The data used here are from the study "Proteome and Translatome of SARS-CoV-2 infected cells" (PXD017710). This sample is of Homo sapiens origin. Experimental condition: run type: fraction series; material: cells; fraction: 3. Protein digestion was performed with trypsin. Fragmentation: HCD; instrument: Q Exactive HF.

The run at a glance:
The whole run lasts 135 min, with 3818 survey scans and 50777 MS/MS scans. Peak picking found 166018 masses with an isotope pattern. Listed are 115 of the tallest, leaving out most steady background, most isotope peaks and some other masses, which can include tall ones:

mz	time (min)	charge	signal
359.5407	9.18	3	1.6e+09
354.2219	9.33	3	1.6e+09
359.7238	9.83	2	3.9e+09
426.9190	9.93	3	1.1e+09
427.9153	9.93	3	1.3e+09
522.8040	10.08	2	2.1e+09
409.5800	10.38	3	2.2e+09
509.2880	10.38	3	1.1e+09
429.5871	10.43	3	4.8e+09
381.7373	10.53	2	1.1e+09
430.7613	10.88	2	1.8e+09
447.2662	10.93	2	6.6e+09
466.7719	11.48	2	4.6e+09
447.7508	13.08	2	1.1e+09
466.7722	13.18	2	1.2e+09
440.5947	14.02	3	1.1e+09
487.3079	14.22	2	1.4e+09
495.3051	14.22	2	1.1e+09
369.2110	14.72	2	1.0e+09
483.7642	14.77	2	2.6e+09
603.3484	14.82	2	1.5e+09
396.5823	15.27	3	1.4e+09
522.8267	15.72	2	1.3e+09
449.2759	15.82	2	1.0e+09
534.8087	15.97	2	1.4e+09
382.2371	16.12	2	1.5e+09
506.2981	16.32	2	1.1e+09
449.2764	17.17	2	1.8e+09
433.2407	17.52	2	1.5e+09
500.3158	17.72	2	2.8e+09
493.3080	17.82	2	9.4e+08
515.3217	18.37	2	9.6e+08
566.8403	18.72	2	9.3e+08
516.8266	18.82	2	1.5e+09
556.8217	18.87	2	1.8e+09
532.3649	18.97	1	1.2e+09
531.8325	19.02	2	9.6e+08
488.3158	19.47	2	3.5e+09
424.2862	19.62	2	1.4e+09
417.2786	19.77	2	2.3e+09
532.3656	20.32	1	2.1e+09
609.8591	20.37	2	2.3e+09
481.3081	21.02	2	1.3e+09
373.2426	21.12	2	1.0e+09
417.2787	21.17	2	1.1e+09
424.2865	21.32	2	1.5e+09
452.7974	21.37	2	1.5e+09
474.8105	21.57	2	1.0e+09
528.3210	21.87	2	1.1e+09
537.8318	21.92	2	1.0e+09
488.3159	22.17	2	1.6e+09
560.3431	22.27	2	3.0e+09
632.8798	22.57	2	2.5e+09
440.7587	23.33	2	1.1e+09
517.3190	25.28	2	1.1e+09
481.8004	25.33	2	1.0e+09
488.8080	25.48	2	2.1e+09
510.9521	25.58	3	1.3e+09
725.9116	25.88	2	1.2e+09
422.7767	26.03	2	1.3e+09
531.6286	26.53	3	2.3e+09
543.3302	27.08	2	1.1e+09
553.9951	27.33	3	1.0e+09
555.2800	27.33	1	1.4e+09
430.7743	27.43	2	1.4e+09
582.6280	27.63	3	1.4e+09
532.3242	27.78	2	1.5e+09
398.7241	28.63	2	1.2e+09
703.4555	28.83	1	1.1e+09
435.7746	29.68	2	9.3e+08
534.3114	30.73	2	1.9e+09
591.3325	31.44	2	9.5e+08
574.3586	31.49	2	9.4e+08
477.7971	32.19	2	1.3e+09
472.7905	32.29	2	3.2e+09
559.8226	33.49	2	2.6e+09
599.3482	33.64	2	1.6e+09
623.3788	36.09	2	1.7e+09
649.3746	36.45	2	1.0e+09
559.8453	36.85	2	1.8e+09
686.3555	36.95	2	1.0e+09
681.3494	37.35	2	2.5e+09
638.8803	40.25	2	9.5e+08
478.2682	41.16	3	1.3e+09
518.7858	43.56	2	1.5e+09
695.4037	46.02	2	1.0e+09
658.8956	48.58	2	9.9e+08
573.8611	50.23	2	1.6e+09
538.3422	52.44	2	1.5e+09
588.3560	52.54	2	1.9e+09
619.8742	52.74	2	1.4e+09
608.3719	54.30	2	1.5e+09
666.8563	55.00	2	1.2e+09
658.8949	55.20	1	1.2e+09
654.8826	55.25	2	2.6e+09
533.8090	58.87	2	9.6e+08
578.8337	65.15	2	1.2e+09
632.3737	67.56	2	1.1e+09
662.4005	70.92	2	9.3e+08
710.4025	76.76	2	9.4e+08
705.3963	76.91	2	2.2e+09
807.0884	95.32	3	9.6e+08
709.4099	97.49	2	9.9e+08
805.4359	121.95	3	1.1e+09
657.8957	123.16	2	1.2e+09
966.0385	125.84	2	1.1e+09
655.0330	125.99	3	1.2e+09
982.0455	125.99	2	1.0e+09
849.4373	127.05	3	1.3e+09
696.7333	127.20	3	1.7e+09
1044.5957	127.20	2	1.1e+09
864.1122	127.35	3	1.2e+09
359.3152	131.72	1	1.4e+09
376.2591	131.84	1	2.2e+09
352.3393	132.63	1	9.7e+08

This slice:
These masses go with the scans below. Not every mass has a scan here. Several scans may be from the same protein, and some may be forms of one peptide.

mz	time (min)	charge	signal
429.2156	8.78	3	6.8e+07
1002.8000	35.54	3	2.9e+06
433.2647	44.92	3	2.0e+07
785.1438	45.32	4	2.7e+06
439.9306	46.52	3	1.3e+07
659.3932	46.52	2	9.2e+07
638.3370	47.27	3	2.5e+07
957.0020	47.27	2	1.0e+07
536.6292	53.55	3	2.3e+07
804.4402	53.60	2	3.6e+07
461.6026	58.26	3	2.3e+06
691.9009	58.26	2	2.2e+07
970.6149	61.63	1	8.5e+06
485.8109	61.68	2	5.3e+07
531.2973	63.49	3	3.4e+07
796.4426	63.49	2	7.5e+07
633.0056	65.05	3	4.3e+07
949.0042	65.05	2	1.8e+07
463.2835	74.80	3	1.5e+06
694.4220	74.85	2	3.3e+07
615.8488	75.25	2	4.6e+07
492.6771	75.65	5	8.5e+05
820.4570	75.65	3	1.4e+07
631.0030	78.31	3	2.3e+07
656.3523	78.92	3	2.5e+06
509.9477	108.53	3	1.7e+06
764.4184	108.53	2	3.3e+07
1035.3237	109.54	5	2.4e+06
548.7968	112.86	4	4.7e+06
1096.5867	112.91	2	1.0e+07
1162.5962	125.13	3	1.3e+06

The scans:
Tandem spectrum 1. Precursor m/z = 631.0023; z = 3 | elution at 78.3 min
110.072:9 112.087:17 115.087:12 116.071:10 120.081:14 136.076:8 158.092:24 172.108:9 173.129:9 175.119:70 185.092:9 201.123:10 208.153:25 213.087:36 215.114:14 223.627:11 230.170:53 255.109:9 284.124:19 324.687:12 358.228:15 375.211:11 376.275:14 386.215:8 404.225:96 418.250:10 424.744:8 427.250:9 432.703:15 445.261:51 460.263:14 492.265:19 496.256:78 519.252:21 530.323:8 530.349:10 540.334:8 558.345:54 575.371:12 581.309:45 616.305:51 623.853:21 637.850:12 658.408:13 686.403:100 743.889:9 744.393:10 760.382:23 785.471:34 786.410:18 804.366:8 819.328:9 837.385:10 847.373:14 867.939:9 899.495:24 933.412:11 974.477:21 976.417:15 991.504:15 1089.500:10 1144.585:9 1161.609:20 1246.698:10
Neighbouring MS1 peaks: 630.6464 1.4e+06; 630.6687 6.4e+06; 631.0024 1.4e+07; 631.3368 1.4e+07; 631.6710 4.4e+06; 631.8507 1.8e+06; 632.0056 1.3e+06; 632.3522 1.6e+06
Peak identities:
ion	m/z
y1	175.119
y3(2+)	223.627
y7(2+)	432.703
b1	358.228
b2	445.261
b3	558.345
b4	686.403
b5	785.471
y1-NH3	158.092
y3-NH3(2+)	215.114
y7-NH3	847.373
y8-NH3	976.417
y9-NH3	1089.500
b2-H2O	427.250
b3-H2O	540.334
a3	530.349
a4	658.408
R-NH3 immonium	112.087
whole tag	230.170
Likeliest peptide: (+229.16)-QSLQVIESAMERDR [0.99]
Source protein: ATP-dependent Clp protease proteolytic subunit, mitochondrial (CLPP, Q16740)
Probable second peptide in the scan: (+229.16)-FDREVDIGIPDATGR, 3+, precursor 630.67. Ions: y4 404.225, b2 492.265, y5 519.252, y6 616.305, y8 786.410, y9 899.495, b6 991.504, b8 1161.609

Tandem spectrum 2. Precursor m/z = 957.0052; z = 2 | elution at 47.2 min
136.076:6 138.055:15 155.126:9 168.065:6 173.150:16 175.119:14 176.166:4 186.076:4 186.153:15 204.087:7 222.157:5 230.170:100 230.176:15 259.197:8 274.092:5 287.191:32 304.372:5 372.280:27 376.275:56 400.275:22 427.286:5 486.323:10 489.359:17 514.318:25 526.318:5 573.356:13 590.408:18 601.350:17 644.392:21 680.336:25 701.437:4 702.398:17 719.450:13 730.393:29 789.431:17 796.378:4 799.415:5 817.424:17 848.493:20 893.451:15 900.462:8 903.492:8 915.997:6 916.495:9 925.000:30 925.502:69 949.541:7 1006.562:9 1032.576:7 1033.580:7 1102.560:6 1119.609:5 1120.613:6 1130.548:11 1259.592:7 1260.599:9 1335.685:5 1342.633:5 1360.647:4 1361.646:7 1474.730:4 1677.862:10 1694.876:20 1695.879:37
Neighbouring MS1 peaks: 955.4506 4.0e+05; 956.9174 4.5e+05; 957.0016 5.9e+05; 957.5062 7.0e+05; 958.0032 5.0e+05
Peak identities:
ion	m/z
y1	376.275
y2	489.359
y3	590.408
y4	719.450
y5	848.493
y6	949.541
b1	287.191
b2	400.275
b3	514.318
b4	601.350
b5	730.393
b6	817.424
y4-H2O	701.437
y7-CH4SO	1032.576
y8-CH4SO	1119.609
y10-CH4SO	1335.685
b6-H2O	799.415
b7-CH4SO	900.462
b9-CH4SO	1130.548
b10-CH4SO	1259.592
b11-CH4SO	1360.647
a1	259.197
a2	372.280
a3	486.323
a4	573.356
a5	702.398
a6	789.431
precursor-CH4SO(2+)	925.000
whole tag	230.170
y7-CH4SO+i	1033.580
y8-CH4SO+i	1120.613
b10-CH4SO+i	1260.599
b11-CH4SO+i	1361.646
Likeliest peptide: (+229.16)-GLNSESM(+15.99)TEETLK(+229.16) [0.99]
Source protein: Carbamoyl-phosphate synthase [ammonia], mitochondrial (CPS1, P31327)

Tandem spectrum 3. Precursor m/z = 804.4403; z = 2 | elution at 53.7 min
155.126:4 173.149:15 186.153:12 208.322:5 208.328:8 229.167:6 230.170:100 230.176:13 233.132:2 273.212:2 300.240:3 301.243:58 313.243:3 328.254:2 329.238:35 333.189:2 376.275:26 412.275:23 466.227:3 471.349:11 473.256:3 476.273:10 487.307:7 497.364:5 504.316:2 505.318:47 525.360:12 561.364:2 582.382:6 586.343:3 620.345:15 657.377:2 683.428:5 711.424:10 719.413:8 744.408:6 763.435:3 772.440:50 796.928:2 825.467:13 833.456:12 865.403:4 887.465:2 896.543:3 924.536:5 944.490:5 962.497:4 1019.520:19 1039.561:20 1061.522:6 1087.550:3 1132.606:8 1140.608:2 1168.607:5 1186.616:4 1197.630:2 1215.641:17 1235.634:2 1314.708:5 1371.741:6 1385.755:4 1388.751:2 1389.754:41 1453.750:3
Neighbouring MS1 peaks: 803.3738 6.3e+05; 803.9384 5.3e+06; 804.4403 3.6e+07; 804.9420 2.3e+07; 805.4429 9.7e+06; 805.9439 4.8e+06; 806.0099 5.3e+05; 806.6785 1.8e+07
Peak identities:
ion	m/z
y1	376.275
y2	505.318
y3	620.345
y4	719.413
y5	833.456
y6	962.497
y7	1019.520
y8	1132.606
b1	329.238
b2	476.273
y2-H2O	487.307
y6-H2O	944.490
y9-CH4SO	1215.641
b2-CH4SO	412.275
b3-CH4SO	525.360
b4-CH4SO	582.382
b5-CH4SO	711.424
b6-CH4SO	825.467
b7-CH4SO	924.536
b8-CH4SO	1039.561
b9-CH4SO	1168.607
a1	301.243
a3	561.364
precursor-CH4SO(2+)	772.440
whole tag	230.170
Likeliest peptide: (+229.16)-VM(+15.99)IGENVDEK(+229.16) [0.99]
Source protein: Carbamoyl-phosphate synthase [ammonia], mitochondrial (CPS1, P31327)

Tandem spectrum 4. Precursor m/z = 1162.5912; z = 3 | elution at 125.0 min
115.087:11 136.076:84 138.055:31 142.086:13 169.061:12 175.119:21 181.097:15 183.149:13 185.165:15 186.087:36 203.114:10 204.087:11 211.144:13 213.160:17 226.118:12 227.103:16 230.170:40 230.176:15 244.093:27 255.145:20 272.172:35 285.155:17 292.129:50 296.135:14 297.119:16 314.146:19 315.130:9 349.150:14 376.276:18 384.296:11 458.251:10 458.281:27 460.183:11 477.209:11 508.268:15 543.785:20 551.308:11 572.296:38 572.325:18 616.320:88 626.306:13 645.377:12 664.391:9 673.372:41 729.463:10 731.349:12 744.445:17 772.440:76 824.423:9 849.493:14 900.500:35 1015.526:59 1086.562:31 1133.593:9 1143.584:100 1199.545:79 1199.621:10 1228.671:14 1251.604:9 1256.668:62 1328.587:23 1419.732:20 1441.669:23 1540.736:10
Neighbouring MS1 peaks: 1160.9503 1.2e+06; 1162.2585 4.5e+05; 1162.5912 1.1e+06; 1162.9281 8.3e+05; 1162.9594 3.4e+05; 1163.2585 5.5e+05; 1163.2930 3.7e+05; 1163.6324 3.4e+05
Peak identities:
ion	m/z
y1	175.119
y2	272.172
y3	458.251
y5	616.320
y6	731.349
y10	1199.545
y11	1328.587
y12	1441.669
y13	1540.736
b2	458.281
b3	572.325
b4	673.372
b5	772.440
b6	900.500
b7	1015.526
b8	1086.562
b9	1143.584
b10	1256.668
b11	1419.732
y2-NH3	255.145
a4	645.377
a5	744.445
a10	1228.671
internal VL-CO	185.165
internal QG	186.087
internal VL	213.160
internal PQ	226.118
internal EP	227.103
internal QD	244.093
internal GQV	285.155
internal YQ	292.129
internal QGQ	314.146
internal QDA	315.130
internal YQG	349.150
internal DGTW	460.183
internal YQGQ	477.209
Y immonium	136.076
whole tag	230.170
Likeliest peptide: (+229.16)-LDNTVQDAGLYQGQVLVIEPQNEDGTWPR with an M+1 precursor [0.98]
Source protein: Ubiquitin carboxyl-terminal hydrolase 4 (USP4, Q13107)

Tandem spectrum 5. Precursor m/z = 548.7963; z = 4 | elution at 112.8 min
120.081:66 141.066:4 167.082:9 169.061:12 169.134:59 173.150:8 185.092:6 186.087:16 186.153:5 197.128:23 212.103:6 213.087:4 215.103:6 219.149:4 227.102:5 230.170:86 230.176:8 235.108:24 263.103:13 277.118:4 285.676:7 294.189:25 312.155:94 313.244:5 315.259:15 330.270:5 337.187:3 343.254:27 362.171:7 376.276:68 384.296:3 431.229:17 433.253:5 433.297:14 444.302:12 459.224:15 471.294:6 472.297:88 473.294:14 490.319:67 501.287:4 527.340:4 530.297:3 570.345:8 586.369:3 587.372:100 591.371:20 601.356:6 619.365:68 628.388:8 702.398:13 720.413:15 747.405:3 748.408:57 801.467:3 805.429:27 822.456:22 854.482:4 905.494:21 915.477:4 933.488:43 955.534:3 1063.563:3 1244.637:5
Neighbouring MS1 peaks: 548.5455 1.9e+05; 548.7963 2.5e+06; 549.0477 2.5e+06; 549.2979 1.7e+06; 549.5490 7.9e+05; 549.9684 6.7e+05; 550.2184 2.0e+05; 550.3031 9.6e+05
Peak identities:
ion	m/z
y1	376.276
y2	490.319
y3	587.372
y3(2+)	294.189
y4	702.398
y5	801.467
y7	1063.563
b1	343.254
b2	472.297
b3	619.365
b4	748.408
b5	805.429
b6	933.488
b9	1244.637
y2-NH3	473.294
y3-NH3	570.345
y3-NH3(2+)	285.676
b3-H2O	601.356
b6-H2O	915.477
a1	315.259
a2	444.302
a3	591.371
a4	720.413
a6	905.494
internal PV-CO	169.134
internal DP-CO	185.092
internal GQ	186.087
internal PV	197.128
internal PN	212.103
internal DP	213.087
internal VD	215.103
internal DF-CO	235.108
internal DF	263.103
internal EF	277.118
internal PVD	312.155
internal VDF	362.171
internal PVDF	459.224
F immonium	120.081
whole tag	230.170
Likeliest peptide: (+229.16)-IEFEGQPVDFVDPNK(+229.16) [0.99]
Source protein: Carbamoyl-phosphate synthase [ammonia], mitochondrial (CPS1, P31327)

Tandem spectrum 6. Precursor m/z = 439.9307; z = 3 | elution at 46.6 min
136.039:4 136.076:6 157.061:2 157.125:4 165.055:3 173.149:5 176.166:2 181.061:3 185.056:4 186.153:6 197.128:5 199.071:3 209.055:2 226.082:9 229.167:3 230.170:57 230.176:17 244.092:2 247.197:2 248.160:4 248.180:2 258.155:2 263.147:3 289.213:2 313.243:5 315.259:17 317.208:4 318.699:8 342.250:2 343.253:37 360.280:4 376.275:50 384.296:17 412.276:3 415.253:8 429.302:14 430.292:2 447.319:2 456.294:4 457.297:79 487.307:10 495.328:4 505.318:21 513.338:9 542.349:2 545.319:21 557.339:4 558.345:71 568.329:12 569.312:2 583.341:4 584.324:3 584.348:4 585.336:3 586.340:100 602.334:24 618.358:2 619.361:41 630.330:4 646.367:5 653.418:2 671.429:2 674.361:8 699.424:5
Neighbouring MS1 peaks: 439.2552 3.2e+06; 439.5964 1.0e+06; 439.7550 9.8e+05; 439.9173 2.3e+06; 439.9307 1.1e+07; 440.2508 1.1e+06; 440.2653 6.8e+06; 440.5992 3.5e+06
Peak identities:
ion	m/z
y1	376.275
y2	505.318
y3	619.361
b1	343.253
b2	457.297
b3	586.340
b4	699.424
y2-H2O	487.307
y3-NH3	602.334
b3-H2O	568.329
b3-NH3	569.312
a1	315.259
a2	429.302
a3	558.345
a4	671.429
internal NE-H2O	226.082
internal NE	244.092
whole tag	230.170
Likeliest peptide: (+229.16)-LNEINEK(+229.16) [0.98]
Source protein: Carbamoyl-phosphate synthase [ammonia], mitochondrial (CPS1, P31327)

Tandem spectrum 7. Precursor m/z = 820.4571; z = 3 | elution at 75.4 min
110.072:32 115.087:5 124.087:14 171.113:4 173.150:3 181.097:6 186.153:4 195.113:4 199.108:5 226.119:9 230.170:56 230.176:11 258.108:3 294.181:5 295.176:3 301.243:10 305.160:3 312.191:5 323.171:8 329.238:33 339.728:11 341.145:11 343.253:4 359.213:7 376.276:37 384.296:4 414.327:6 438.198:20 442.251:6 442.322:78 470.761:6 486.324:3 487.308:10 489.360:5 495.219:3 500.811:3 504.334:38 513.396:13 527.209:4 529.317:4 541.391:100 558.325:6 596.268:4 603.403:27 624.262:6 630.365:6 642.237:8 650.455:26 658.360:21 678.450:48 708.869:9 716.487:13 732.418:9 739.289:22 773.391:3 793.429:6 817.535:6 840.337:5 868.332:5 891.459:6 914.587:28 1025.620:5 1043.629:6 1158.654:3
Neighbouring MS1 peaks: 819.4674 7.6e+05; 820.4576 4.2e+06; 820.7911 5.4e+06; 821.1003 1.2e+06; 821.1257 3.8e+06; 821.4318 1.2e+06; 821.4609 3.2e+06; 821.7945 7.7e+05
Peak identities:
ion	m/z
y1	376.276
y2	504.334
y3	603.403
y4	716.487
y5	817.535
y6	914.587
y7	1043.629
y8	1158.654
y14(2+)	891.459
b1	329.238
b2	442.322
b3	541.391
b4	678.450
b4(2+)	339.728
b7(2+)	500.811
b8(2+)	558.325
b11(2+)	708.869
b12(2+)	773.391
y2-H2O	486.324
y2-NH3	487.308
y7-H2O	1025.620
a1	301.243
a2	414.327
a3	513.396
a4	650.455
internal PT-CO	171.113
internal PT-H2O	181.097
internal PP	195.113
internal PT	199.108
internal PQ	226.119
internal PTL-H2O	294.181
internal PTL	312.191
internal PPQ	323.171
internal PQD	341.145
internal PPQD	438.198
internal PPQDG	495.219
internal PQDGE	527.209
internal PPQDGE	624.262
internal PQDGED	642.237
H immonium	110.072
whole tag	230.170
Likeliest peptide: (+229.16)-VLVHPPQDGEDEPTLVQK(+229.16) [0.99]
Source protein: ATP-dependent Clp protease proteolytic subunit, mitochondrial (CLPP, Q16740)

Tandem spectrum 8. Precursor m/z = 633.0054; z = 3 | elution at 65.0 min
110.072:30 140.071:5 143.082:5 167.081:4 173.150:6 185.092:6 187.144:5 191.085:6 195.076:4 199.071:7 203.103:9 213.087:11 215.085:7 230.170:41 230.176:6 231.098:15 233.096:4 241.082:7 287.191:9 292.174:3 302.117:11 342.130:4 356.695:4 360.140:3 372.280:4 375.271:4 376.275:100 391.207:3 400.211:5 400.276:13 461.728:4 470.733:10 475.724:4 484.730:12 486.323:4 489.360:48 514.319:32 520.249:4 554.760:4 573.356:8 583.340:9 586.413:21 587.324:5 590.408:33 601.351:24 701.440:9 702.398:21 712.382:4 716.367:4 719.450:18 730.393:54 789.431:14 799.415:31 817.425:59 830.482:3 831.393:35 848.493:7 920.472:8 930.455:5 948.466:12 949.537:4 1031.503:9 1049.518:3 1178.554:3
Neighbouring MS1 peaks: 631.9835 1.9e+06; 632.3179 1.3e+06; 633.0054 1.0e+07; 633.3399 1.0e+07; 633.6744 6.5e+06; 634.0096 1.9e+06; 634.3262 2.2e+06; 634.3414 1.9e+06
Relative to scan 2, this peptide measures about 16.00 Da lighter. The peaks in common include scan 2's b5, b6, y1, y2, y3, y4, y5 and y6.
Peak identities:
ion	m/z
y1	376.275
y2	489.360
y3	590.408
y4	719.450
y5	848.493
y6	949.537
b1	287.191
b2	400.276
b3	514.319
b4	601.351
b5	730.393
b6	817.425
b7	948.466
b8	1049.518
b9	1178.554
y4-H2O	701.440
y5-H2O	830.482
b4-H2O	583.340
b5-H2O	712.382
b6-H2O	799.415
b7-H2O	930.455
b8-H2O	1031.503
a2	372.280
a3	486.323
a4	573.356
a5	702.398
a6	789.431
a7	920.472
internal TE-CO	203.103
internal TE-H2O	213.087
internal MT-H2O	215.085
internal TE	231.098
internal MT	233.096
internal TEE-H2O	342.130
internal TEE	360.140
whole tag	230.170
Likeliest peptide: (+229.16)-GLNSESMTEETLK(+229.16) [0.99]
Source protein: Carbamoyl-phosphate synthase [ammonia], mitochondrial (CPS1, P31327)

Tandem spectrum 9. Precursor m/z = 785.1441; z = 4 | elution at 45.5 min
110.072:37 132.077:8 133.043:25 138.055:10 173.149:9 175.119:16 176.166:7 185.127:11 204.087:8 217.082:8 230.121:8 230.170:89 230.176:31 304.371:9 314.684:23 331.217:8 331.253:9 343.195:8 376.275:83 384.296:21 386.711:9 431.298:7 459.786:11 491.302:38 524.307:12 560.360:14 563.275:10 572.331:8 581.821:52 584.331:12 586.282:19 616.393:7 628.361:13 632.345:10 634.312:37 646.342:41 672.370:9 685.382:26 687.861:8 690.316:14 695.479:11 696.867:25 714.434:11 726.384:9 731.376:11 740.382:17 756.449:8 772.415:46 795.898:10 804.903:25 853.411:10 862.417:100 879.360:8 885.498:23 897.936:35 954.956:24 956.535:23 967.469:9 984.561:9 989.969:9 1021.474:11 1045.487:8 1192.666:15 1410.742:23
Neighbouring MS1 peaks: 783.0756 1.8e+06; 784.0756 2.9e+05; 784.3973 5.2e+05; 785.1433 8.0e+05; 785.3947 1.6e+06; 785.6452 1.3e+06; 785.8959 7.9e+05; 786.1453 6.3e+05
Peak identities:
ion	m/z
y1	376.275
y2	491.302
y3	628.361
y3(2+)	314.684
y4	685.382
y4(2+)	343.195
y5	772.415
y5(2+)	386.711
y6	885.498
y7	956.535
b1	331.217
b4(2+)	459.786
b5(2+)	524.307
b6(2+)	581.821
b7(2+)	646.342
b8(2+)	696.867
b9(2+)	740.382
b10(2+)	804.903
b11(2+)	862.417
b12(2+)	897.936
b13(2+)	954.956
b8-H2O(2+)	687.861
b9-H2O(2+)	731.376
b10-H2O(2+)	795.898
b11-H2O(2+)	853.411
internal LA	185.127
internal SE	217.082
H immonium	110.072
C(cam) immonium	133.043
whole tag	230.170
Likeliest peptide: (+229.16)-TK(+229.16)TEEDETSEDANC(+57.02)LALSGHDK(+229.16) [0.99]
Source protein: Poly(A) polymerase alpha (PAPOLA, P51003)

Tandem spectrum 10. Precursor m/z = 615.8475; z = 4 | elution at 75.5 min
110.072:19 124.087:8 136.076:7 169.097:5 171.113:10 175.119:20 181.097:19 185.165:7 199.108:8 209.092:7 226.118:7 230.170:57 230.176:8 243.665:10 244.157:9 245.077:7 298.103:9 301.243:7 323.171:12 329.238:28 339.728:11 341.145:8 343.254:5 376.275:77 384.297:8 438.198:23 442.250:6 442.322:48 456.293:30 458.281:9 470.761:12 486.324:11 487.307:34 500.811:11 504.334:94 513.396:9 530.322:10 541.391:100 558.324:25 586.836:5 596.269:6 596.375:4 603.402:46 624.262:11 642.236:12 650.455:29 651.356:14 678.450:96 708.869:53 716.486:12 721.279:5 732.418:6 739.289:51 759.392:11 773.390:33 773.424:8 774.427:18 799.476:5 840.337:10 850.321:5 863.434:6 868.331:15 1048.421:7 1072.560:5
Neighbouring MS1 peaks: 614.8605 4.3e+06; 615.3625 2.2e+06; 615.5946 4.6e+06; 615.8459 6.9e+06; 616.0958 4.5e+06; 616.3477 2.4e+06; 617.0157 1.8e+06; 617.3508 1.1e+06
Peak identities:
ion	m/z
y1	376.275
y2	504.334
y3	603.402
y4	716.486
b1	329.238
b2	442.322
b3	541.391
b4	678.450
b4(2+)	339.728
b7(2+)	500.811
b8(2+)	558.324
b9(2+)	586.836
b10(2+)	651.356
b11(2+)	708.869
b12(2+)	773.390
y2-H2O	486.324
y2-NH3	487.307
y2-NH3(2+)	244.157
b14-H2O(2+)	863.434
a1	301.243
a3	513.396
a4	650.455
internal PT-CO	171.113
internal PT-H2O	181.097
internal PT	199.108
internal PQ	226.118
internal ED	245.077
internal PPQ	323.171
internal PQD	341.145
internal PPQD	438.198
internal PPQDGE	624.262
internal PQDGED	642.236
H immonium	110.072
whole tag	230.170
Likeliest peptide: (+229.16)-VLVHPPQDGEDEPTLVQK(+229.16) with an M+1 precursor [0.99]
Source protein: ATP-dependent Clp protease proteolytic subunit, mitochondrial (CLPP, Q16740)

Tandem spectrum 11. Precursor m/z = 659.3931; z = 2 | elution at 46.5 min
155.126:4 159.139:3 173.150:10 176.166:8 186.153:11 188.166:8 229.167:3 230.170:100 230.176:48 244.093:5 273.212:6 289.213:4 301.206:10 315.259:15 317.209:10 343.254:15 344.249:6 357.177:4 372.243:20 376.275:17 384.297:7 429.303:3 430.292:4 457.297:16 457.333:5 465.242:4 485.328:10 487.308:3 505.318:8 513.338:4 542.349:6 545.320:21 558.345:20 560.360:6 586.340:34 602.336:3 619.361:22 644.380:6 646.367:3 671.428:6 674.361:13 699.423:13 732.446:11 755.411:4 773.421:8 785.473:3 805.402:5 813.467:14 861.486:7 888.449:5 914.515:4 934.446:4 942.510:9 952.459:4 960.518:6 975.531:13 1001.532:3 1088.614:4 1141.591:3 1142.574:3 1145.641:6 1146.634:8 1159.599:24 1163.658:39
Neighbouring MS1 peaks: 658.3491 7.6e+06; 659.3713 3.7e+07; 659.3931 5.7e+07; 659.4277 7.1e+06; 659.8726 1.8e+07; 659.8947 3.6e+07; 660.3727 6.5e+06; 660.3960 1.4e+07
The same neutral mass as scan 6, in a different charge state and at about the same time. Shared peaks include scan 6's b1, b2, b3, b4, y1, y2 and y3.
Peak identities:
ion	m/z
y1	376.275
y2	505.318
y3	619.361
y4	732.446
y5	861.486
y6	975.531
b1	343.254
b2	457.297
b3	586.340
b4	699.423
b5	813.467
b6	942.510
y2-H2O	487.308
y3-NH3	602.336
a1	315.259
a2	429.303
a3	558.345
a4	671.428
a5	785.473
a6	914.515
internal NEI	357.177
whole tag	230.170
Likeliest peptide: (+229.16)-LNEINEK(+229.16) [0.99]
Source protein: Carbamoyl-phosphate synthase [ammonia], mitochondrial (CPS1, P31327)

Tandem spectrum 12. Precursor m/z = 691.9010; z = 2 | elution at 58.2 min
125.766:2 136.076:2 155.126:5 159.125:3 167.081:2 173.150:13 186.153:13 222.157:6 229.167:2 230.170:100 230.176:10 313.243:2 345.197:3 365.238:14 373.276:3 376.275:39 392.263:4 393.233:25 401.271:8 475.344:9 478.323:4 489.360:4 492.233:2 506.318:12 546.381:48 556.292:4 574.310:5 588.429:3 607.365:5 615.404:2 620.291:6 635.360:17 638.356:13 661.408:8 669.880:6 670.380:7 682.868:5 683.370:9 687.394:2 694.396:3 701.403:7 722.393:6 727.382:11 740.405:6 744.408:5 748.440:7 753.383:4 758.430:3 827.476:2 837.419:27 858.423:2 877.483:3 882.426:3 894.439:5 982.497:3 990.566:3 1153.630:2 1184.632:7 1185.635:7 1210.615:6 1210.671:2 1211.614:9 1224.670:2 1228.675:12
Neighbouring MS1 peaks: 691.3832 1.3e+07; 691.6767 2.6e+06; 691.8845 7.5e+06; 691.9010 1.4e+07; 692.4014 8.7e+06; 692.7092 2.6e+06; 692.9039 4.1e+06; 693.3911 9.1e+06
Peak identities:
ion	m/z
y1	376.275
y2	489.360
y3	546.381
y4	661.408
y5	748.440
y6	877.483
y7	990.566
b1	393.233
b2	506.318
b3	635.360
b4	722.393
b5	837.419
b6	894.439
a1	365.238
a2	478.323
a3	607.365
a4	694.396
Y immonium	136.076
whole tag	230.170
Likeliest peptide: (+229.16)-YLESN(+0.98)GIK(+229.16) [0.99]
Source protein: Carbamoyl-phosphate synthase [ammonia], mitochondrial (CPS1, P31327)

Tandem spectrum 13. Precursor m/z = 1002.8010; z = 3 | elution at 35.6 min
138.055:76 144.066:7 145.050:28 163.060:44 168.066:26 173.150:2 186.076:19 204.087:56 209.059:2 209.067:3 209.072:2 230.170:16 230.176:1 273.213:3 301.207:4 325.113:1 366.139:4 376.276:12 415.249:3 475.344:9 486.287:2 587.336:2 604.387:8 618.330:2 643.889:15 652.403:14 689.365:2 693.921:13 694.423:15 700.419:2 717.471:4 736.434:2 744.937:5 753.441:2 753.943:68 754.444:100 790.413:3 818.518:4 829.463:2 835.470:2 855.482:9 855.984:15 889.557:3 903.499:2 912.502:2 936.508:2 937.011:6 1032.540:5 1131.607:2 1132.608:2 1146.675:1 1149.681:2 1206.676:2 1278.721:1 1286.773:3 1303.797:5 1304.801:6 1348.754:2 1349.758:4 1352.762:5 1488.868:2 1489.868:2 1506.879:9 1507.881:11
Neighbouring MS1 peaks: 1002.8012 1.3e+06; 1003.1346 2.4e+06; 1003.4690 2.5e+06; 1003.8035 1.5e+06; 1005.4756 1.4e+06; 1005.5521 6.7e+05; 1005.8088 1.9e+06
Peak identities:
ion	m/z
y1	376.276
y2	475.344
y3	604.387
y4	717.471
y5	818.518
y6	889.557
b1	301.207
b2	415.249
b3	486.287
b4	587.336
b5	700.419
b6	829.463
a1	273.213
HexNAc fragment oxonium	138.055
HexNAc fragment oxonium	144.066
HexNAc-2H2O oxonium	168.066
HexNAc-H2O oxonium	186.076
HexNAc oxonium	204.087
HexHexNAc oxonium	366.139
Y0(2+)	652.403
Y1(2+)	753.943
Y2(2+)	855.482
Y3(2+)	936.508
Y0	1303.797
Y1	1506.879
whole tag	230.170
Y1(2+)+i	754.444
Y2(2+)+i	855.984
Y0+i	1304.801
Y1+i	1507.881
Likeliest peptide: (+229.16)-AN(+1702.58)ATIEVK(+229.16) [0.90]
Source protein: Neuroplastin (NPTN, Q9Y639)

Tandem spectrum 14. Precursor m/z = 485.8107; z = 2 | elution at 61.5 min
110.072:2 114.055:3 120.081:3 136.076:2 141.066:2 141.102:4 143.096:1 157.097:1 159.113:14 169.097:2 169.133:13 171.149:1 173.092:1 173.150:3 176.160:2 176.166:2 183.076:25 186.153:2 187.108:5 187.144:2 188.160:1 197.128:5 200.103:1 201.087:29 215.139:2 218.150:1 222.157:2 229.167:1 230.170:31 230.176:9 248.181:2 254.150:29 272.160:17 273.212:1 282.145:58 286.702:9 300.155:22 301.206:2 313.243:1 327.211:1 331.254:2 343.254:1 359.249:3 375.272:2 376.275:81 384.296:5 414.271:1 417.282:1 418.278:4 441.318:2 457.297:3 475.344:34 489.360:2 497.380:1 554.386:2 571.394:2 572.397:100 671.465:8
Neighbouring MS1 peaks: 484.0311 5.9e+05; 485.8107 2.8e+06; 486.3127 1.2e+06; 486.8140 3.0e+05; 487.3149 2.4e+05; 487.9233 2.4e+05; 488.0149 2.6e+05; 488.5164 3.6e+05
Peak identities:
ion	m/z
y1	376.275
y2	475.344
y3	572.397
y4	671.465
b1	114.055
b2	201.087
b3	300.155
y1-NH3	359.249
y3-H2O	554.386
b2-H2O	183.076
b3-H2O	282.145
a2	173.092
a3	272.160
internal SV-CO	159.113
internal SV-H2O	169.097
internal VP-CO	169.133
internal SV	187.108
internal VP	197.128
whole tag	230.170
Likeliest peptide: (+42.01)-ASVVPVK(+229.16) [0.99]
Source protein: Isoform 2 of ATP synthase F(0) complex subunit f, mitochondrial (ATP5MF, P56134-2)

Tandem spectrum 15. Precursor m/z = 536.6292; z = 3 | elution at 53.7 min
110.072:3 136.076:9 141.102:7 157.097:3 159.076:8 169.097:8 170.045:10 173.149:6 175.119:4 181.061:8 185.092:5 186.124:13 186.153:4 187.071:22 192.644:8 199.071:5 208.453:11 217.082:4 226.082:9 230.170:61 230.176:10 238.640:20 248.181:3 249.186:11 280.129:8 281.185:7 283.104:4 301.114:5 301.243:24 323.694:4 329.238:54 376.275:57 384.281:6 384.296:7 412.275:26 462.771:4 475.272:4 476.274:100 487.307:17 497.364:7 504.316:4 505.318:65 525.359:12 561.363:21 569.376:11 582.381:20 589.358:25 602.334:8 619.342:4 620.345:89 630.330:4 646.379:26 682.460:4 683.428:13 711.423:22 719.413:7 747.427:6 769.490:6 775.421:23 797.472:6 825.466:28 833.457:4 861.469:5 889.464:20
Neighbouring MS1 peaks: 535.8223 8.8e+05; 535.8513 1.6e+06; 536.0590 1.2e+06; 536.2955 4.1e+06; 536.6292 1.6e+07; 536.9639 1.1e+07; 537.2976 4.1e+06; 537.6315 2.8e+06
The same neutral mass as scan 3, at another charge and at about the same time. Recurring here: scan 3's b1, b2, y1, y2, y3, y4 and y5.
Peak identities:
ion	m/z
y1	376.275
y2	505.318
y3	620.345
y4	719.413
y5	833.457
b1	329.238
b2	476.274
b3	589.358
b4	646.379
b5	775.421
b6	889.464
y2-H2O	487.307
y3-H2O	602.334
b2-CH4SO	412.275
b3-CH4SO	525.359
b4-CH4SO	582.381
b5-CH4SO	711.423
b6-CH4SO	825.466
a1	301.243
a3	561.363
a5	747.427
a6	861.469
internal GE-CO	159.076
internal GE	187.071
internal GEN-H2O	283.104
internal GEN	301.114
whole tag	230.170
Likeliest peptide: (+229.16)-VM(+15.99)IGENVDEK(+229.16) [0.99]
Source protein: Carbamoyl-phosphate synthase [ammonia], mitochondrial (CPS1, P31327)

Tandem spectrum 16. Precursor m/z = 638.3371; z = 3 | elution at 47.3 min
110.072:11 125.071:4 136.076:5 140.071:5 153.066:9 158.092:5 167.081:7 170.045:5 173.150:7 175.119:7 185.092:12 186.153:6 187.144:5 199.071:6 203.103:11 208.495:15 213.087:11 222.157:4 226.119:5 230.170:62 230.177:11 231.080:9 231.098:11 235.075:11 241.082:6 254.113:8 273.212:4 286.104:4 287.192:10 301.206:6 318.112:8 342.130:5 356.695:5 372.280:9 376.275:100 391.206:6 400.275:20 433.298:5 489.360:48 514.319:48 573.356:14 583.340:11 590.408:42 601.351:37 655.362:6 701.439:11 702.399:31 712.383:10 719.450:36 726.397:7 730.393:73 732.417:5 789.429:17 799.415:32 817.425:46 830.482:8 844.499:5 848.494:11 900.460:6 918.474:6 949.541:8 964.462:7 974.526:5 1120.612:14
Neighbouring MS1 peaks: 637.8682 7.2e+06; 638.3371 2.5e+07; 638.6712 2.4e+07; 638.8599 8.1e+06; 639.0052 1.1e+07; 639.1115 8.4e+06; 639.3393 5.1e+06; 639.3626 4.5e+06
Same neutral mass as scan 2, at another charge and at about the same time. Recurring here: scan 2's b5, b6, y1, y2, y3, y4, y5 and y6.
Peak identities:
ion	m/z
y1	376.275
y2	489.360
y3	590.408
y4	719.450
y5	848.494
y6	949.541
b1	287.192
b2	400.275
b3	514.319
b4	601.351
b5	730.393
b6	817.425
b7	964.462
y4-H2O	701.439
y5-H2O	830.482
b4-H2O	583.340
b5-H2O	712.383
b6-H2O	799.415
b7-CH4SO	900.460
a2	372.280
a4	573.356
a5	702.399
a6	789.429
internal TE-CO	203.103
internal TE-H2O	213.087
internal TE	231.098
internal SM(+15.99)	235.075
whole tag	230.170
Likeliest peptide: (+229.16)-GLNSESM(+15.99)TEETLK(+229.16) [0.99]
Source protein: Carbamoyl-phosphate synthase [ammonia], mitochondrial (CPS1, P31327)

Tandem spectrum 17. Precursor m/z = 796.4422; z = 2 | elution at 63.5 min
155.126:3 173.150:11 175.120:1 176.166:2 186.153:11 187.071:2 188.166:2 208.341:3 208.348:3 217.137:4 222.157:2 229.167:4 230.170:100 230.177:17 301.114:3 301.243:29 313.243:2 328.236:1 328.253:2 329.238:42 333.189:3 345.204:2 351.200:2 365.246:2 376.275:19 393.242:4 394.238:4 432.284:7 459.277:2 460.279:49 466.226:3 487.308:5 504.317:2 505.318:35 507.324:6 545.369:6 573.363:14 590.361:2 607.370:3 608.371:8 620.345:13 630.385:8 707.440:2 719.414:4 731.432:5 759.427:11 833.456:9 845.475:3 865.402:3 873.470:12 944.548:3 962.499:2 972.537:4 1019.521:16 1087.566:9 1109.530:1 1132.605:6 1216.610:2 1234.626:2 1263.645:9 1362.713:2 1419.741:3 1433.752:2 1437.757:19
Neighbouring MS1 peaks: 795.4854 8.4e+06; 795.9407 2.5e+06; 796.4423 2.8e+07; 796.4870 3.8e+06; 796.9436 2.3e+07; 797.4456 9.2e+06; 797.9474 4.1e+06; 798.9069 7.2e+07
Relative to scan 15, this peptide measures about 16.00 Da lighter. Recurring here: that scan's b1, y1, y2, y3, y4 and y5. Moved by the same mass: scan 15's b2 to 460.279, b3 to 573.363, b4 to 630.385, b5 to 759.427, b6 to 873.470.
Peak identities:
ion	m/z
y1	376.275
y2	505.318
y3	620.345
y4	719.414
y5	833.456
y6	962.499
y7	1019.521
y8	1132.605
y9	1263.645
b1	329.238
b2	460.279
b3	573.363
b4	630.385
b5	759.427
b6	873.470
b7	972.537
b8	1087.566
b9	1216.610
y2-H2O	487.308
a1	301.243
a2	432.284
a3	545.369
a5	731.432
a6	845.475
a7	944.548
internal GE	187.071
internal GEN	301.114
whole tag	230.170
Likeliest peptide: (+229.16)-VMIGENVDEK(+229.16) [0.99]
Source protein: Carbamoyl-phosphate synthase [ammonia], mitochondrial (CPS1, P31327)

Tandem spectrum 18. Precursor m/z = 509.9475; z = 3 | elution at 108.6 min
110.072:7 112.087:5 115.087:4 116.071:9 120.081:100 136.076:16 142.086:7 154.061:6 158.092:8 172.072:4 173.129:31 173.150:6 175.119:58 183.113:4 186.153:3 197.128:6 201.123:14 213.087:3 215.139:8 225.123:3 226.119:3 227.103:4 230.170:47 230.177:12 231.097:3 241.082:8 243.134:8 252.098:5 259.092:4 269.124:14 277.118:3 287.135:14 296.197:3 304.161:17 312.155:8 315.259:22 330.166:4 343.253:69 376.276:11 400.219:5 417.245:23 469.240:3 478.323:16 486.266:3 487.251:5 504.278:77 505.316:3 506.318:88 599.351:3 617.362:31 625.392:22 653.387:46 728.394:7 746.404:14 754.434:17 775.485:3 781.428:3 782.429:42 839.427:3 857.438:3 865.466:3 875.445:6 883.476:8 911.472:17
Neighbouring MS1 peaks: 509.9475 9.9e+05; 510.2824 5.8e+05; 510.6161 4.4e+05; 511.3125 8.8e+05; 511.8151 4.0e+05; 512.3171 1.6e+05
Peak identities:
ion	m/z
y1	175.119
y2	304.161
y3	417.245
y4	504.278
y5	617.362
y6	746.404
y7	875.445
b1	343.253
b2	506.318
b3	653.387
b4	782.429
b5	911.472
y1-NH3	158.092
y2-NH3	287.135
y3-NH3	400.219
y4-H2O	486.266
y4-NH3	487.251
y5-H2O	599.351
y6-H2O	728.394
y7-H2O	857.438
a1	315.259
a2	478.323
a3	625.392
a4	754.434
a5	883.476
internal LS-CO	173.129
internal LS-H2O	183.113
internal LS	201.123
internal EL-CO	215.139
internal EL-H2O	225.123
internal EE-CO	231.097
internal EE-H2O	241.082
internal EL	243.134
internal EE	259.092
internal FE	277.118
internal ELS-H2O	312.155
internal ELS	330.166
R-NH3 immonium	112.087
F immonium	120.081
Y immonium	136.076
whole tag	230.170
Likeliest peptide: (+229.16)-LYFEELSLER [0.99]
Source protein: Carbamoyl-phosphate synthase [ammonia], mitochondrial (CPS1, P31327)

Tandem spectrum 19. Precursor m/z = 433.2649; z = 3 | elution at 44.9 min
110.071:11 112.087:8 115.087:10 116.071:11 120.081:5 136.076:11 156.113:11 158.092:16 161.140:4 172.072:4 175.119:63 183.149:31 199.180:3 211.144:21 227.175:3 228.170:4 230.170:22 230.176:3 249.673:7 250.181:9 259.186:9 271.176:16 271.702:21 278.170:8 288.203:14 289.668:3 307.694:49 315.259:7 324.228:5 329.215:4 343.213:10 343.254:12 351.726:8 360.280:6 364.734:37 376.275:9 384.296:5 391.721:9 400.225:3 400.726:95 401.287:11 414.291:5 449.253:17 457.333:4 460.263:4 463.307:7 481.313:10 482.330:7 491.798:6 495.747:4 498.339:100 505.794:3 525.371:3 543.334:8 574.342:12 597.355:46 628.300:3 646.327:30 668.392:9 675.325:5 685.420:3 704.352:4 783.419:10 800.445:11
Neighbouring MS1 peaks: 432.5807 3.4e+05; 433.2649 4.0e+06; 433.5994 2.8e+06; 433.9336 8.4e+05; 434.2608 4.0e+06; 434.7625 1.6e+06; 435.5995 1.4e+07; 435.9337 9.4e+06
Peak identities:
ion	m/z
y1	175.119
y2	288.203
y3	401.287
y4	498.339
y4(2+)	249.673
b1	343.254
b2(2+)	250.181
b3(2+)	307.694
b4	685.420
b4(2+)	343.213
b5	800.445
b5(2+)	400.726
b6(2+)	449.253
b7(2+)	505.794
y1-NH3	158.092
y2-NH3	271.176
y4-NH3	481.313
b2-NH3	482.330
b3-NH3	597.355
b4-NH3	668.392
b5-NH3	783.419
b5-H2O(2+)	391.721
a1	315.259
internal PI-CO	183.149
internal IL-CO	199.180
internal PI	211.144
internal IL	227.175
internal PIL	324.228
R-NH3 immonium	112.087
whole tag	230.170
Likeliest peptide: (+229.16)-LRDADPILR [0.99]
Source protein: Carbamoyl-phosphate synthase [ammonia], mitochondrial (CPS1, P31327)

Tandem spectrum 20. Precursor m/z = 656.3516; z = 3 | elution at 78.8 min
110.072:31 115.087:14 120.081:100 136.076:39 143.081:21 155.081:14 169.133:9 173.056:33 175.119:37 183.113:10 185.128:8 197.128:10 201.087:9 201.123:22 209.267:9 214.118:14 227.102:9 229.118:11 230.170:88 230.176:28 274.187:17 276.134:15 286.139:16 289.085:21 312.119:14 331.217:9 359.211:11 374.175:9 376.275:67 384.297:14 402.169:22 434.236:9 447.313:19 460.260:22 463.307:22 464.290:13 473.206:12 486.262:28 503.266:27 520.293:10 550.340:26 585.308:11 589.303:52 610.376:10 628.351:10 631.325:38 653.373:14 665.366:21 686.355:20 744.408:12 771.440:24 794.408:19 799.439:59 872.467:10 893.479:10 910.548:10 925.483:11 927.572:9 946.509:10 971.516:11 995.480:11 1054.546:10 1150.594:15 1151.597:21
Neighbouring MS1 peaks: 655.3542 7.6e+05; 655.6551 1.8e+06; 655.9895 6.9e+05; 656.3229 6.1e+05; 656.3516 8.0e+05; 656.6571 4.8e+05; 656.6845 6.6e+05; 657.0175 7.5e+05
Peak identities:
ion	m/z
y1	376.275
y2	463.307
y3	550.340
y4	665.366
y5	794.408
y6	893.479
y11(3+)	503.266
b1	331.217
b2	460.260
b3	589.303
b4	686.355
b5	799.439
b6	946.509
y8-H2O	1150.594
a5	771.440
F immonium	120.081
whole tag	230.170
y8-H2O+i	1151.597
Likeliest peptide: (+229.16)-TEEPLFQVEDSSK(+229.16) [0.99]
Source protein: Late secretory pathway protein AVL9 homolog (AVL9, Q8NBF6)

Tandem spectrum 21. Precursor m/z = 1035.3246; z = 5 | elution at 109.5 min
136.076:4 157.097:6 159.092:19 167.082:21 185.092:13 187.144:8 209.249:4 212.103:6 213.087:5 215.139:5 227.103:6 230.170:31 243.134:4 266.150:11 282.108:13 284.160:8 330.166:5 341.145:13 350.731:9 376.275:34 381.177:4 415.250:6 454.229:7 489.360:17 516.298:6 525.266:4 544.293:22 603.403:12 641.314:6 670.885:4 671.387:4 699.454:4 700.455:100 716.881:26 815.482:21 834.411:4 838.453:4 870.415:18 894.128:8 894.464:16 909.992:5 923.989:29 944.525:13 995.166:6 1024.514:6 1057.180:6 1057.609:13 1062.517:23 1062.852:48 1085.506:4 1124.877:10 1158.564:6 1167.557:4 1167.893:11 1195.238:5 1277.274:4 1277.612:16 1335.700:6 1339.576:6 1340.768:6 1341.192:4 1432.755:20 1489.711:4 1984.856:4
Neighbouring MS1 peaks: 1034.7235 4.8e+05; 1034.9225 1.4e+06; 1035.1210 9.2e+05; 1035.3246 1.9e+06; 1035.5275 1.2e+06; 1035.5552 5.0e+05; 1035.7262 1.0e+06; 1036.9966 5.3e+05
Peak identities:
ion	m/z
y1	376.275
y2	489.360
y3	603.403
y4	700.455
y4(2+)	350.731
y5	815.482
y6	944.525
y7	1057.609
y10	1340.768
y10(2+)	670.885
b2	415.250
b3	544.293
b6	870.415
b8	1085.506
b11	1489.711
b12(2+)	923.989
b20(3+)	894.128
b23(3+)	995.166
b25(3+)	1062.517
b27(3+)	1167.557
b30(3+)	1277.274
a3	516.298
internal PS-CO	157.097
internal PS-H2O	167.082
internal PS	185.092
internal TL-CO	187.144
internal PN	212.103
internal PD	213.087
internal TL	215.139
internal EP	227.103
internal LE	243.134
internal PSV-H2O	266.150
internal PSV	284.160
internal TLD	330.166
internal EPN	341.145
internal PSVLED	641.314
Y immonium	136.076
W immonium	159.092
whole tag	230.170
y10(2+)+i	671.387
b20(3+)+i	894.464
b25(3+)+i	1062.852
b27(3+)+i	1167.893
b30(3+)+i	1277.612
Likeliest peptide: (+229.16)-GQEPNDTNQYLK(+229.16)PPSRPSPDSSESDWETLDPSVLEDPNLK(+229.16) with an M+3 precursor [0.90]
Source protein: Late secretory pathway protein AVL9 homolog (AVL9, Q8NBF6)

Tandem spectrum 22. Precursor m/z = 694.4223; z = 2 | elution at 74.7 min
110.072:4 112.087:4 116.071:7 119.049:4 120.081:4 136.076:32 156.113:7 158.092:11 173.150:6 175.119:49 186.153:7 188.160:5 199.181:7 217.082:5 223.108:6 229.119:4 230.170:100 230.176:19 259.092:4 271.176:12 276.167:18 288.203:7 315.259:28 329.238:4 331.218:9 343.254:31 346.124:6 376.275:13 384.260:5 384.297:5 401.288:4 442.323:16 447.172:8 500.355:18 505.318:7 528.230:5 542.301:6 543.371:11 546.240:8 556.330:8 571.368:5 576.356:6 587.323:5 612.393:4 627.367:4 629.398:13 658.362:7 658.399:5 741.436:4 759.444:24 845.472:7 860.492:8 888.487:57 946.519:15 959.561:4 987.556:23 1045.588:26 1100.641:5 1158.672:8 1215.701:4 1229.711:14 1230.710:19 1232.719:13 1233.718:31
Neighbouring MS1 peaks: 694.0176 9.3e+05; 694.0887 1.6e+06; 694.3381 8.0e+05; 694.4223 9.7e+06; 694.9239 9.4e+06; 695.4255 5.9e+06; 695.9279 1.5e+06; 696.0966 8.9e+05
Peak identities:
ion	m/z
y1	175.119
y2	288.203
y3	401.288
y4	500.355
y5	629.398
y7	845.472
y8	946.519
y9	1045.588
b1	343.254
b2	442.323
b3	543.371
b5	759.444
b6	888.487
b7	987.556
b8	1100.641
y1-NH3	158.092
y2-NH3	271.176
y3-NH3	384.260
b4-H2O	612.393
b5-H2O	741.436
a1	315.259
a6	860.492
a7	959.561
internal SE	217.082
internal EV	229.119
internal EE	259.092
internal SEE	346.124
internal TSEE	447.172
R-NH3 immonium	112.087
whole tag	230.170
Likeliest peptide: (+229.16)-IVTSEEVIIR [0.99]
Source protein: Neuroplastin (NPTN, Q9Y639)

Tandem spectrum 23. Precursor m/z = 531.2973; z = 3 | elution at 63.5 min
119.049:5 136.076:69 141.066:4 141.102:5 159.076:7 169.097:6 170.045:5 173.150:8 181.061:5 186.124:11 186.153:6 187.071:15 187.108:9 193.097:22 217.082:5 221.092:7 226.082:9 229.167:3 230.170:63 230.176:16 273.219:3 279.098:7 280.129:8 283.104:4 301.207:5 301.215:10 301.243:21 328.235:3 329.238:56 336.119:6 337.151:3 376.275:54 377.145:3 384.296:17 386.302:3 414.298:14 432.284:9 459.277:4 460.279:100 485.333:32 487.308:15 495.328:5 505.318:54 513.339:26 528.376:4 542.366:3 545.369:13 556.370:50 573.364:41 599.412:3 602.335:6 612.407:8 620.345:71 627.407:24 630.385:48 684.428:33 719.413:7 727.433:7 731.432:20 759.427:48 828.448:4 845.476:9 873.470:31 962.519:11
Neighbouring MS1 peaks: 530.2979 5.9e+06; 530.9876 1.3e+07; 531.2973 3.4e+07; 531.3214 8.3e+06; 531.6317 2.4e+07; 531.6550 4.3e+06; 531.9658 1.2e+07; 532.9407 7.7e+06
Same neutral mass as scan 17, in a different charge state and at about the same time. The peaks in common include scan 17's b3, b4, b5, b6, y1, y2, y3 and y4.
Peak identities:
ion	m/z
y1	376.275
y2	505.318
y3	620.345
y4	719.413
b1	329.238
b2	460.279
b3	573.364
b4	630.385
b5	759.427
b6	873.470
y2-H2O	487.308
y3-H2O	602.335
a1	301.243
a2	432.284
a3	545.369
a5	731.432
a6	845.476
internal GE-CO	159.076
internal GE	187.071
whole tag	230.170
Likeliest peptide: (+229.16)-VMIGENVDEK(+229.16) [0.99]
Source protein: Carbamoyl-phosphate synthase [ammonia], mitochondrial (CPS1, P31327)

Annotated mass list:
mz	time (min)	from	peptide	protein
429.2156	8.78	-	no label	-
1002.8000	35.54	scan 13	(+229.16)-AN(+1702.58)ATIEVK(+229.16)	NPTN
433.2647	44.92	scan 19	(+229.16)-LRDADPILR	CPS1
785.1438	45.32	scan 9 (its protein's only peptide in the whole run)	(+229.16)-TK(+229.16)TEEDETSEDANC(+57.02)LALSGHDK(+229.16)	PAPOLA (rests on one peptide)
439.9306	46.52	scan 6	(+229.16)-LNEINEK(+229.16)	CPS1
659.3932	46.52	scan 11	(+229.16)-LNEINEK(+229.16)	CPS1
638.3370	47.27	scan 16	(+229.16)-GLNSESM(+15.99)TEETLK(+229.16)	CPS1
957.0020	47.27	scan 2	(+229.16)-GLNSESM(+15.99)TEETLK(+229.16)	CPS1
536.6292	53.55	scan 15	(+229.16)-VM(+15.99)IGENVDEK(+229.16)	CPS1
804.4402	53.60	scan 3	(+229.16)-VM(+15.99)IGENVDEK(+229.16)	CPS1
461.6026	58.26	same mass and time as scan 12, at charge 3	(+229.16)-YLESN(+0.98)GIK(+229.16)	CPS1
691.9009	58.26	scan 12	(+229.16)-YLESN(+0.98)GIK(+229.16)	CPS1
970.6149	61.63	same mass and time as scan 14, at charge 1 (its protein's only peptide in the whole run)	(+42.01)-ASVVPVK(+229.16)	ATP5MF (rests on one peptide)
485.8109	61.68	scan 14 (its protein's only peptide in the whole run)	(+42.01)-ASVVPVK(+229.16)	ATP5MF (rests on one peptide)
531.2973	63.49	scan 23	(+229.16)-VMIGENVDEK(+229.16)	CPS1
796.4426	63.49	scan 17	(+229.16)-VMIGENVDEK(+229.16)	CPS1
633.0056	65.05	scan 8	(+229.16)-GLNSESMTEETLK(+229.16)	CPS1
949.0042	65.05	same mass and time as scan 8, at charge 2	(+229.16)-GLNSESMTEETLK(+229.16)	CPS1
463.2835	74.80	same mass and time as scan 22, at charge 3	(+229.16)-IVTSEEVIIR	NPTN
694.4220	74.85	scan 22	(+229.16)-IVTSEEVIIR	NPTN
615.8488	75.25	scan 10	(+229.16)-VLVHPPQDGEDEPTLVQK(+229.16) with an M+1 precursor	CLPP
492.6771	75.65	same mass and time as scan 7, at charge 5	(+229.16)-VLVHPPQDGEDEPTLVQK(+229.16)	CLPP
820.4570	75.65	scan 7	(+229.16)-VLVHPPQDGEDEPTLVQK(+229.16)	CLPP
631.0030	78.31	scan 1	(+229.16)-QSLQVIESAMERDR	CLPP
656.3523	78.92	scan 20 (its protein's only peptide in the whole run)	(+229.16)-TEEPLFQVEDSSK(+229.16)	AVL9 (rests on one peptide)
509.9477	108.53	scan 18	(+229.16)-LYFEELSLER	CPS1
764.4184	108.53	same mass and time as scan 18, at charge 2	(+229.16)-LYFEELSLER	CPS1
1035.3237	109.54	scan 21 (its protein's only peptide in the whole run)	(+229.16)-GQEPNDTNQYLK(+229.16)PPSRPSPDSSESDWETLDPSVLEDPNLK(+229.16) with an M+3 precursor	AVL9 (rests on one peptide)
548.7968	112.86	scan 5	(+229.16)-IEFEGQPVDFVDPNK(+229.16)	CPS1
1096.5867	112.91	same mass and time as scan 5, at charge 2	(+229.16)-IEFEGQPVDFVDPNK(+229.16)	CPS1
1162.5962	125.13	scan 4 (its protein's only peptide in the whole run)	(+229.16)-LDNTVQDAGLYQGQVLVIEPQNEDGTWPR with an M+1 precursor	USP4 (rests on one peptide)

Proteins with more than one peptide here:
- Scans 1, 7 and 10: 2 peptides of ATP-dependent Clp protease proteolytic subunit, mitochondrial (CLPP, Q16740). These scans cover residues 215-228 and 244-261 of its 277 residues.
- Scans 2, 3, 5, 6, 8, 11, 12, 15, 16, 17, 18, 19 and 23: 7 peptides of Carbamoyl-phosphate synthase [ammonia], mitochondrial (CPS1, P31327). These scans cover residues 120-127, 183-197, 554-560, 893-905, 1030-1039, 1282-1291 and 1318-1326 of its 1500 residues.
- Scans 13 and 22: 2 peptides of Neuroplastin (NPTN, Q9Y639). These scans cover residues 150-159 and 228-235 of its 398 residues.
- Scans 20 and 21: 2 peptides of Late secretory pathway protein AVL9 homolog (AVL9, Q8NBF6). These scans cover residues 293-345 of its 648 residues.